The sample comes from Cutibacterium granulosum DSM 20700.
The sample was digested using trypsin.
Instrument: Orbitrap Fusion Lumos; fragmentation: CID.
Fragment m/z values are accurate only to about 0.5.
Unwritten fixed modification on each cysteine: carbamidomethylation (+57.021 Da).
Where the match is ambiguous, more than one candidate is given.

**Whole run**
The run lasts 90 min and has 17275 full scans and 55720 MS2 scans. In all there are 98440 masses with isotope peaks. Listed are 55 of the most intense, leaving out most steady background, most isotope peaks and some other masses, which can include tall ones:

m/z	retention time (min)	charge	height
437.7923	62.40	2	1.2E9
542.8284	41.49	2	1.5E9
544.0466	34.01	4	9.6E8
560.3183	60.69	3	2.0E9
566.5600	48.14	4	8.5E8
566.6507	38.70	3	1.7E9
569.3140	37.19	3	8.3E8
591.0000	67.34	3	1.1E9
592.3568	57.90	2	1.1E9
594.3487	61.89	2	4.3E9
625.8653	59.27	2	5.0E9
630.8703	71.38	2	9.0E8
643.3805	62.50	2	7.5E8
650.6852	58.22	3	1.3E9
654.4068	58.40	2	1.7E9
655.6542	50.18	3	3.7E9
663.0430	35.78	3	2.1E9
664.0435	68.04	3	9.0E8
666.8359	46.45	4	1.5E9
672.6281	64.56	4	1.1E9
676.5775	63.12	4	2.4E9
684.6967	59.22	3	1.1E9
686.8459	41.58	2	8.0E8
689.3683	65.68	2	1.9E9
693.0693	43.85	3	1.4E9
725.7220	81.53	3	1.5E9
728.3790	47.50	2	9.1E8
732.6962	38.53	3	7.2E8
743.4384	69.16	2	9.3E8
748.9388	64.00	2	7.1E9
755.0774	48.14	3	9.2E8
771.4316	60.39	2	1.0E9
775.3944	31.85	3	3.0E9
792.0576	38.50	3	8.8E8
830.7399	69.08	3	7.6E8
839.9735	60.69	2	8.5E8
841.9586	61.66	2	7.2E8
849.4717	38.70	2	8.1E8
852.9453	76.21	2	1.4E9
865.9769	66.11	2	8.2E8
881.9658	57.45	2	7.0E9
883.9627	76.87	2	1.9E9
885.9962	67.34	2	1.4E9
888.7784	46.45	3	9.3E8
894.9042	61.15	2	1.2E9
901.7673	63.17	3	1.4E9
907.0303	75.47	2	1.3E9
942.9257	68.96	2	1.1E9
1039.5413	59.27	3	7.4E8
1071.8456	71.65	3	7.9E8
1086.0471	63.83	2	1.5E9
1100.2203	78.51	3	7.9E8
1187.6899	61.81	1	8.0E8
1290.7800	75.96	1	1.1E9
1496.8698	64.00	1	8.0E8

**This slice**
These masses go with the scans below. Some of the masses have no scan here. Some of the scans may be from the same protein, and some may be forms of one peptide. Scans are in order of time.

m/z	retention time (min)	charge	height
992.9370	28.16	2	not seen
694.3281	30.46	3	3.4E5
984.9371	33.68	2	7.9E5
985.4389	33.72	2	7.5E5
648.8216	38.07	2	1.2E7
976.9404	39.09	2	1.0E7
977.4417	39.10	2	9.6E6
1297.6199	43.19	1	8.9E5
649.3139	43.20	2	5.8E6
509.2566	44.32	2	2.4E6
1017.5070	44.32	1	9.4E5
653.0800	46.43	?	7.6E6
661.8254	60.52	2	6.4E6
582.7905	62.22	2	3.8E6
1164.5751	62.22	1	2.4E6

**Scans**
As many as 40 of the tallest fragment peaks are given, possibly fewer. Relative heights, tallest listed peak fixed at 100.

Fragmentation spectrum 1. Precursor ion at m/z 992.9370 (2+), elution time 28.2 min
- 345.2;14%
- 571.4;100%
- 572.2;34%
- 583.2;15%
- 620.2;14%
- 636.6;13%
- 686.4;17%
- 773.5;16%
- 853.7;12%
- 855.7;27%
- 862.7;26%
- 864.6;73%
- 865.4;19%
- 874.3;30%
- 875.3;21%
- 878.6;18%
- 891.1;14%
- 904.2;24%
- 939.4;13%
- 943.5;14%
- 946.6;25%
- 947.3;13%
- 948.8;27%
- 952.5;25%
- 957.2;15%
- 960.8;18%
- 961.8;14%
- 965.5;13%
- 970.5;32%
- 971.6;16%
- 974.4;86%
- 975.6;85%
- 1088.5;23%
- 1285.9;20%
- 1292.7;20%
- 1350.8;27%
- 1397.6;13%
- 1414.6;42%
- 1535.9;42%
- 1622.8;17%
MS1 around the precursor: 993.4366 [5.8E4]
Rank 1: NM[Oxidation]TSGEGGM[Oxidation]ITTSDPEVAR
Probability correct: 99%
Source protein: Aminotransferase DegT (L860_08845, A0A9X5LTF0)
Fragment matches:
m/z 345.2: b3-H2O or y3
m/z 571.4: y5
m/z 686.4: y6
m/z 773.5: y7
m/z 862.7: y17 2+
m/z 975.6: y9
m/z 1088.5: y10
m/z 1292.7: y12
m/z 1397.6: b14-NH3
m/z 1414.6: b14
m/z 1535.9: y15
m/z 1622.8: y16

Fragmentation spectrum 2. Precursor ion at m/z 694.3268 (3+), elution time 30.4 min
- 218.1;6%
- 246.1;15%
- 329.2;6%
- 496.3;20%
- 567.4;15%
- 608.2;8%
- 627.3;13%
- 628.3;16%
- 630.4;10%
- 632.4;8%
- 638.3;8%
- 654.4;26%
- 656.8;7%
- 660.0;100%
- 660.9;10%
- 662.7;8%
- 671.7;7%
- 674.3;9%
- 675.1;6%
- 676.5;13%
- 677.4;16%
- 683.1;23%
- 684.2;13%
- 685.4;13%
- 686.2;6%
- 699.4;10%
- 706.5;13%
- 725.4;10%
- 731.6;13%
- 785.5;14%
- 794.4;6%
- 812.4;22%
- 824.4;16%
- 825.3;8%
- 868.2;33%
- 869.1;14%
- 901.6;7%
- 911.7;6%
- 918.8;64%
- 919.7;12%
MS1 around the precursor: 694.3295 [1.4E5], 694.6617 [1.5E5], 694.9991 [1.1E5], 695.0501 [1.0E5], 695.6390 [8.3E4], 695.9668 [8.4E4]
Rank 1: NMTSGEGGMITTSDPEVARK
Probability correct: 90%
Source protein: Aminotransferase DegT (L860_08845, A0A9X5LTF0)
Fragment matches:
m/z 218.1: a2
m/z 246.1: b2
m/z 329.2: b3-H2O
m/z 674.3: y12 2+
m/z 677.4: b7
m/z 699.4: y6
m/z 731.6: y14 2+
m/z 824.4: y16 2+
m/z 868.2: y17 2+
m/z 901.6: y8
m/z 918.8: y18 2+

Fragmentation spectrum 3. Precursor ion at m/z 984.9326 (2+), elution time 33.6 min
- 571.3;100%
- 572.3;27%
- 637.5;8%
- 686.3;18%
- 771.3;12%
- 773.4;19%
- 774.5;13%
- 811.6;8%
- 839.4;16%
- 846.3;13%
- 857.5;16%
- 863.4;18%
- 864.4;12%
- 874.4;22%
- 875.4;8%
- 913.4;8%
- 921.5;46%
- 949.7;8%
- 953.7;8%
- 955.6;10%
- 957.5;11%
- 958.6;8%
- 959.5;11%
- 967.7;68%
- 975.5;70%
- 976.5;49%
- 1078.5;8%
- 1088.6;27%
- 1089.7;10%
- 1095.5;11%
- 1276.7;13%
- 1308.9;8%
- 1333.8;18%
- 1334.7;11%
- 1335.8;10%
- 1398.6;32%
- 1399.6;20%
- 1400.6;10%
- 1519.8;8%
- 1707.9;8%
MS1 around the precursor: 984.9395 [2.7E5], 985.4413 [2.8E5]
Against scan 1, this peptide measures about 16.01 Da lighter. Recurring here: scan 1's y5, y6, y7, y9 and y10. Shifted by that mass: that scan's b14 to 1398.6, y12 to 1276.7, y15 to 1519.8.
Rank 1: NM[Oxidation]TSGEGGMITTSDPEVAR
Probability correct: 90%
Source protein: Aminotransferase DegT (L860_08845, A0A9X5LTF0)
Fragment matches:
m/z 571.3: y5
m/z 572.3: y5 isotope
m/z 686.3: y6
m/z 773.4: y7
m/z 857.5: y8-NH3
m/z 863.4: b9-H2O
m/z 864.4: b9-H2O isotope
m/z 874.4: y8
m/z 875.4: y8 isotope
m/z 957.5: y9-H2O
m/z 958.6: y9-H2O isotope
m/z 975.5: y9
m/z 1078.5: b11-NH3
m/z 1088.6: y10
m/z 1089.7: y10 isotope
m/z 1095.5: b11
m/z 1276.7: y12
m/z 1333.8: y13
m/z 1334.7: y13 isotope
m/z 1398.6: b14
m/z 1399.6: b14 isotope
m/z 1519.8: y15
m/z 1707.9: y17

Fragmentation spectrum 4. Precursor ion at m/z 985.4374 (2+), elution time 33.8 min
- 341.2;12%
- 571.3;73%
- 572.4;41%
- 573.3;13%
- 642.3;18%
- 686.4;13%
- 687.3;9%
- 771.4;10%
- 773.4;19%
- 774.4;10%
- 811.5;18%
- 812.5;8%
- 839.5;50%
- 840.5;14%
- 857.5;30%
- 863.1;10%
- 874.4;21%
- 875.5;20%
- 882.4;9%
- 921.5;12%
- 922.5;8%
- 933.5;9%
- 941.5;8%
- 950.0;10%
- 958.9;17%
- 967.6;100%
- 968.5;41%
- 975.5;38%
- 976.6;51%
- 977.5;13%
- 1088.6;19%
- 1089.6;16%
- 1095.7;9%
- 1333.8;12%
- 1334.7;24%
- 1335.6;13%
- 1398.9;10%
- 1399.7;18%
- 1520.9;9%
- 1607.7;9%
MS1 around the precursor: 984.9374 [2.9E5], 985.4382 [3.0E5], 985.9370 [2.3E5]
Rank 1: NM[Oxidation]TSGEGGMITTSDPEVAR with an M+1 precursor
Probability correct: 55%
Runners-up: NMTSGEGGM[Oxidation]ITTSDPEVAR with an M+1 precursor (confidence 30%)
Positional isomers that this scan does not fully resolve.
Source protein: Aminotransferase DegT (L860_08845, A0A9X5LTF0)
Fragment matches (top candidate):
m/z 571.3: y5
m/z 686.4: y6
m/z 773.4: y7
m/z 774.4: y7 isotope
m/z 857.5: y8-NH3
m/z 874.4: y8
m/z 975.5: y9
m/z 1088.6: y10
m/z 1089.6: y10 isotope
m/z 1333.8: y13
m/z 1607.7: b16-NH3

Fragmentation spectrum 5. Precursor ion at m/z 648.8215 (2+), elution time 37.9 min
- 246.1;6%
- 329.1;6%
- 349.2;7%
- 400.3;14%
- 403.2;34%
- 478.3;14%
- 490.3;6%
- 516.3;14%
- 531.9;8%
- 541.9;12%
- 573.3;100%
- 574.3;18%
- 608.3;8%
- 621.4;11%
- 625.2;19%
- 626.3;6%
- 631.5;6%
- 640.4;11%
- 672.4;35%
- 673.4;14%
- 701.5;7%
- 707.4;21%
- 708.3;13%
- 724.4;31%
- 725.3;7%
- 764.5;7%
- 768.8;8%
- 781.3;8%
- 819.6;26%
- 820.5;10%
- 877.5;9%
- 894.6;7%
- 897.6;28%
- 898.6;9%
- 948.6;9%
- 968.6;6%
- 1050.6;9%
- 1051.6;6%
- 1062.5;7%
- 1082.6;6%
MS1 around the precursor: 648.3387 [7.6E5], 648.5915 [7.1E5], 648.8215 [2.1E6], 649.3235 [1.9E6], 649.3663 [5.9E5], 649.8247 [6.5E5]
Rank 1: YANEFVGLNNR
Probability correct: 99%
Source protein: Aminotransferase DegT (L860_08845, A0A9X5LTF0)
Fragment matches:
m/z 349.2: b3
m/z 403.2: y3
m/z 478.3: b4
m/z 516.3: y4
m/z 531.9: y9 2+
m/z 573.3: y5
m/z 574.3: y5 isotope
m/z 608.3: b5-NH3
m/z 625.2: b5
m/z 626.3: b5 isotope
m/z 672.4: y6
m/z 673.4: y6 isotope
m/z 707.4: b6-NH3
m/z 724.4: b6
m/z 725.3: b6 isotope
m/z 781.3: b7
m/z 819.6: y7
m/z 820.5: y7 isotope
m/z 877.5: b8-NH3
m/z 894.6: b8
m/z 948.6: y8
m/z 1062.5: y9

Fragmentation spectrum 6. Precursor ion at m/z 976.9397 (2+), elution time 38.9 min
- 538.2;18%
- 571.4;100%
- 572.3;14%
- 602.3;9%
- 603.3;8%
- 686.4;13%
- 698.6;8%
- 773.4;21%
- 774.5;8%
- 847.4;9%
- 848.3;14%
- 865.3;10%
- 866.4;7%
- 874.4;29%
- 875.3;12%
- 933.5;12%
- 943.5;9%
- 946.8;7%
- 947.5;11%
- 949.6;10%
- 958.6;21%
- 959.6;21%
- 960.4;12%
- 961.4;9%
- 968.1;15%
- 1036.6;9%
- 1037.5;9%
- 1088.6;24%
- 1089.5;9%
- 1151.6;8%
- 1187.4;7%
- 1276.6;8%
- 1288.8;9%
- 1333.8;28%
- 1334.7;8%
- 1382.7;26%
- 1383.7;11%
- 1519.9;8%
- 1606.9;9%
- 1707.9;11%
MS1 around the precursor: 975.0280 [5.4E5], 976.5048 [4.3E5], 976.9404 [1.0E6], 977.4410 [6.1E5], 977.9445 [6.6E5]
Compared with scan 3, this peptide measures about 15.99 Da lighter. Recurring here: that scan's y5, y6, y7, y8, y10, y12, y13 and y15. Moved by the same mass: that scan's b14 to 1382.7.
Rank 1: NMTSGEGGMITTSDPEVAR
Probability correct: 99%
Source protein: Aminotransferase DegT (L860_08845, A0A9X5LTF0)
Fragment matches:
m/z 571.4: y5
m/z 572.3: y5 isotope
m/z 602.3: b6-H2O
m/z 686.4: y6
m/z 773.4: y7
m/z 774.5: y7 isotope
m/z 847.4: b9-H2O
m/z 848.3: b9-NH3
m/z 865.3: b9
m/z 874.4: y8
m/z 875.3: y8 isotope
m/z 958.6: y9-NH3
m/z 968.1: precursor-H2O 2+
m/z 1088.6: y10
m/z 1089.5: y10 isotope
m/z 1276.6: y12
m/z 1333.8: y13
m/z 1334.7: y13 isotope
m/z 1382.7: b14
m/z 1383.7: b14 isotope
m/z 1519.9: y15
m/z 1606.9: y16
m/z 1707.9: y17 or b17

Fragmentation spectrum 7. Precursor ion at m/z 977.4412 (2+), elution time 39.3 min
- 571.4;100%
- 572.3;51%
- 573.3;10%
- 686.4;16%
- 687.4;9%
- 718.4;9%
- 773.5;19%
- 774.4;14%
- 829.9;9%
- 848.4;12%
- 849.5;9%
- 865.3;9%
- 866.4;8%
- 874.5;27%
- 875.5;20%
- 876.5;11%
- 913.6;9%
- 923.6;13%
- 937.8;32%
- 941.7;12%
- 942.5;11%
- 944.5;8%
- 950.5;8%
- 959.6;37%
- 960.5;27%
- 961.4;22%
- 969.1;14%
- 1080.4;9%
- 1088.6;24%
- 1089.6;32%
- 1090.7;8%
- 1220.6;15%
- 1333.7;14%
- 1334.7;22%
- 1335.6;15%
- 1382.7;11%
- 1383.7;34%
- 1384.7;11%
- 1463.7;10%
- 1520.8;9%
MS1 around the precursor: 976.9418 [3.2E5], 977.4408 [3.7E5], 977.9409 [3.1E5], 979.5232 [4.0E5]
Rank 1: NMTSGEGGMITTSDPEVAR with an M+1 precursor
Probability correct: 85%
Runners-up: N[Deamidated]MTSGEGGMITTSDPEVAR (confidence 5%)
A deamidated peptide is hard to tell from a heavier isotope of the unmodified one.
Source protein: Aminotransferase DegT (L860_08845, A0A9X5LTF0)
Fragment matches (top candidate):
m/z 571.4: y5
m/z 572.3: y5 isotope
m/z 686.4: y6
m/z 773.5: y7
m/z 848.4: b9-NH3
m/z 865.3: b9
m/z 874.5: y8
m/z 950.5: a10
m/z 1088.6: y10
m/z 1333.7: y13
m/z 1382.7: b14

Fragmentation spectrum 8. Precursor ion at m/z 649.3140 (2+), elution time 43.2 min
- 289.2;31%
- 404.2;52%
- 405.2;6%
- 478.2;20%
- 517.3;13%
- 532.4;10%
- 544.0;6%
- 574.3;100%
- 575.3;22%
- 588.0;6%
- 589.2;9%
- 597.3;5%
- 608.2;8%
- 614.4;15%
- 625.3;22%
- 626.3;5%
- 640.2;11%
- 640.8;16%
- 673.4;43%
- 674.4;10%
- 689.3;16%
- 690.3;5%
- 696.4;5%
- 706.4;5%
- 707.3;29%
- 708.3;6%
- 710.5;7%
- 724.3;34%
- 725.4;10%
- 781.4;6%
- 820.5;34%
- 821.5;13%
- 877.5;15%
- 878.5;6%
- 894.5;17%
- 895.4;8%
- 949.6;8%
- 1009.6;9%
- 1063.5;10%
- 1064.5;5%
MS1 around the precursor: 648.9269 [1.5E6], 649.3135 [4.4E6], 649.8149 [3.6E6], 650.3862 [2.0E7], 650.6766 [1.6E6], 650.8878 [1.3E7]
Against scan 5, this peptide measures about 0.98 Da heavier. Recurring here: that scan's b4, b5, b6, b7, b8 and y9 2+.
Rank 1: YANEFVGLN[Deamidated]NR
Probability correct: 95%
Source protein: Aminotransferase DegT (L860_08845, A0A9X5LTF0)
Fragment matches:
m/z 289.2: y2
m/z 404.2: y3
m/z 405.2: y3 isotope
m/z 478.2: b4
m/z 517.3: y4
m/z 532.4: y9 2+
m/z 574.3: y5
m/z 575.3: y5 isotope
m/z 597.3: a5
m/z 608.2: b5-NH3
m/z 625.3: b5
m/z 626.3: b5 isotope
m/z 640.2: precursor-H2O 2+
m/z 673.4: y6
m/z 674.4: y6 isotope
m/z 696.4: a6
m/z 706.4: b6-H2O
m/z 707.3: b6-NH3
m/z 708.3: b6-NH3 isotope
m/z 724.3: b6
m/z 725.4: b6 isotope
m/z 781.4: b7
m/z 820.5: y7
m/z 821.5: y7 isotope
m/z 877.5: b8-NH3
m/z 878.5: b8-NH3 isotope
m/z 894.5: b8
m/z 895.4: b8 isotope
m/z 949.6: y8
m/z 1009.6: b9
m/z 1063.5: y9
m/z 1064.5: y9 isotope

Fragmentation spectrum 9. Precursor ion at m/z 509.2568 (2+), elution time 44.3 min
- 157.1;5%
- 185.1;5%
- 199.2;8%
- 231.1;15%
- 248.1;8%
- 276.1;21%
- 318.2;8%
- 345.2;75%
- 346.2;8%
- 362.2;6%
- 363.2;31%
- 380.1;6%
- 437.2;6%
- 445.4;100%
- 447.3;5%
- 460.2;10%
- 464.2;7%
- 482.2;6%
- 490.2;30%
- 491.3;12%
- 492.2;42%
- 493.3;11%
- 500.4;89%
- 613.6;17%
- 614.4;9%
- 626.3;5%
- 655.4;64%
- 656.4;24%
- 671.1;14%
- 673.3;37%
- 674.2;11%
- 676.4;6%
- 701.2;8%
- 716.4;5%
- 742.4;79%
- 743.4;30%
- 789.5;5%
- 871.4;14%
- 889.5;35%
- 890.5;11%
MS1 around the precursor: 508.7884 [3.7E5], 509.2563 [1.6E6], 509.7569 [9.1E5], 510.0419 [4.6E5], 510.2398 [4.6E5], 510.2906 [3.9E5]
Rank 1: GAFSFYPTK
Probability correct: 99%
Source protein: Aminotransferase DegT (L860_08845, A0A9X5LTF0)
Fragment matches:
m/z 231.1: y2-NH3
m/z 276.1: b3
m/z 345.2: y3
m/z 363.2: b4
m/z 445.4: y7 2+
m/z 490.2: y4-H2O
m/z 492.2: b5-H2O
m/z 493.3: b5-H2O isotope
m/z 500.4: precursor-H2O 2+
m/z 655.4: y5
m/z 656.4: y5 isotope
m/z 673.3: b6
m/z 674.2: b6 isotope
m/z 742.4: y6
m/z 743.4: y6 isotope
m/z 871.4: b8
m/z 889.5: y7
m/z 890.5: y7 isotope

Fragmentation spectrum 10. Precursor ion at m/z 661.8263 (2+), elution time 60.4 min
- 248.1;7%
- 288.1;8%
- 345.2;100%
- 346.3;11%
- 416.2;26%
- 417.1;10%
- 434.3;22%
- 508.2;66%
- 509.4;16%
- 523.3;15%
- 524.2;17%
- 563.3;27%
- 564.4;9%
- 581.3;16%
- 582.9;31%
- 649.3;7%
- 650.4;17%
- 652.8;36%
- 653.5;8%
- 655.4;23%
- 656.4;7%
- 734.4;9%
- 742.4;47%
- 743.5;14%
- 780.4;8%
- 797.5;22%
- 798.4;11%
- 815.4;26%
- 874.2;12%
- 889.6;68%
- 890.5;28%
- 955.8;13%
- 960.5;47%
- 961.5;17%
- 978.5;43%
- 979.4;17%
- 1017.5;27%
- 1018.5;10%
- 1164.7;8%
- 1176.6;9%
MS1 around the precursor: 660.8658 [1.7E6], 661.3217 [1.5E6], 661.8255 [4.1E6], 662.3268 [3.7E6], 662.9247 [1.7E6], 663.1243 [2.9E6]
Compared with scan 9, the neutral mass is about 305.14 Da heavier. The peaks in common include scan 9's y3, y5, y6 and y7. Moved by the same mass: that scan's b3 to 581.3 (b6 here), b6 to 978.5 (b9 here), b8 to 1176.6 (b11 here).
Rank 1: GTFGAFSFYPTK
Probability correct: 99%
Source protein: Aminotransferase DegT (L860_08845, A0A9X5LTF0)
Fragment matches:
m/z 248.1: y2
m/z 288.1: b3-H2O
m/z 345.2: y3
m/z 416.2: b5-H2O
m/z 417.1: b5-H2O isotope
m/z 434.3: b5
m/z 508.2: y4
m/z 509.4: y4 isotope
m/z 563.3: b6-H2O
m/z 564.4: b6-H2O isotope
m/z 581.3: b6
m/z 582.9: y10 2+
m/z 650.4: b7-H2O
m/z 652.8: precursor-H2O 2+
m/z 655.4: y5
m/z 656.4: y5 isotope
m/z 742.4: y6
m/z 743.5: y6 isotope
m/z 797.5: b8-H2O
m/z 798.4: b8-H2O isotope
m/z 815.4: b8
m/z 889.6: y7
m/z 890.5: y7 isotope
m/z 960.5: y8
m/z 961.5: y8 isotope
m/z 978.5: b9
m/z 979.4: b9 isotope
m/z 1017.5: y9
m/z 1018.5: y9 isotope
m/z 1164.7: y10
m/z 1176.6: b11

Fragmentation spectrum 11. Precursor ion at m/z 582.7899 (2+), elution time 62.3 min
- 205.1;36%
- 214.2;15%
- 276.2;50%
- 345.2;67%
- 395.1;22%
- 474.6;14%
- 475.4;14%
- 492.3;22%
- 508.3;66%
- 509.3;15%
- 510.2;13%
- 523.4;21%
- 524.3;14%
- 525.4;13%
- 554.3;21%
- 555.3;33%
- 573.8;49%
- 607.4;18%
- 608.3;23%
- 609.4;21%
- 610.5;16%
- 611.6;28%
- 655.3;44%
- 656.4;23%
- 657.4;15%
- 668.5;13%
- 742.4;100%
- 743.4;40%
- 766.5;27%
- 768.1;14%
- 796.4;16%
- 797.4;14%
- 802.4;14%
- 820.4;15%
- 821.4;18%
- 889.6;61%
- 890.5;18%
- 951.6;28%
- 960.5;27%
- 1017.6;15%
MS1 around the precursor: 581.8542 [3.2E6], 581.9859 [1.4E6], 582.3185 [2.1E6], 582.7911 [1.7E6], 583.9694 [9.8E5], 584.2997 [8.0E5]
Against scan 9, the neutral mass is about 147.07 Da heavier. Shared peaks include scan 9's y3, y5, y6 and y7. Moved by the same mass: that scan's b6 to 820.4 (b7 here).
Rank 1: FGAFSFYPTK
Probability correct: 99%
Source protein: Aminotransferase DegT (L860_08845, A0A9X5LTF0)
Fragment matches:
m/z 205.1: b2
m/z 276.2: b3
m/z 345.2: y3
m/z 492.3: b5-H2O
m/z 508.3: y4
m/z 573.8: precursor-H2O 2+
m/z 655.3: y5
m/z 656.4: y5 isotope
m/z 742.4: y6
m/z 743.4: y6 isotope
m/z 802.4: b7-H2O
m/z 820.4: b7
m/z 889.6: y7
m/z 890.5: y7 isotope
m/z 960.5: y8
m/z 1017.6: y9

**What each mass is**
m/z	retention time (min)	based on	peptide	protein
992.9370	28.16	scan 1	NM[Oxidation]TSGEGGM[Oxidation]ITTSDPEVAR	Aminotransferase DegT (A0A9X5LTF0)
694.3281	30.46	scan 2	NMTSGEGGMITTSDPEVARK	Aminotransferase DegT (A0A9X5LTF0)
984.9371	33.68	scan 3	NM[Oxidation]TSGEGGMITTSDPEVAR	Aminotransferase DegT (A0A9X5LTF0)
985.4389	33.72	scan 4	NM[Oxidation]TSGEGGMITTSDPEVAR with an M+1 precursor (site uncertain)	Aminotransferase DegT (A0A9X5LTF0)
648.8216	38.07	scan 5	YANEFVGLNNR	Aminotransferase DegT (A0A9X5LTF0)
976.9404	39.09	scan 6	NMTSGEGGMITTSDPEVAR	Aminotransferase DegT (A0A9X5LTF0)
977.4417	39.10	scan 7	NMTSGEGGMITTSDPEVAR with an M+1 precursor	Aminotransferase DegT (A0A9X5LTF0)
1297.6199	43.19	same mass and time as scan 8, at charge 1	YANEFVGLN[Deamidated]NR	Aminotransferase DegT (A0A9X5LTF0)
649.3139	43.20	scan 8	YANEFVGLN[Deamidated]NR	Aminotransferase DegT (A0A9X5LTF0)
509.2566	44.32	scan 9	GAFSFYPTK	Aminotransferase DegT (A0A9X5LTF0)
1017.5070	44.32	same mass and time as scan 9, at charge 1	GAFSFYPTK	Aminotransferase DegT (A0A9X5LTF0)
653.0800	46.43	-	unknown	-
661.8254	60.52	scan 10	GTFGAFSFYPTK	Aminotransferase DegT (A0A9X5LTF0)
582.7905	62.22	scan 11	FGAFSFYPTK	Aminotransferase DegT (A0A9X5LTF0)
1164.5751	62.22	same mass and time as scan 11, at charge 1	FGAFSFYPTK	Aminotransferase DegT (A0A9X5LTF0)

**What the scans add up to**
- Scans 1, 2, 3, 4, 5, 6, 7, 8, 9, 10 and 11: 6 peptides of Aminotransferase DegT (L860_08845, A0A9X5LTF0). These scans cover residues 174-205 and 218-228 of its 370 residues.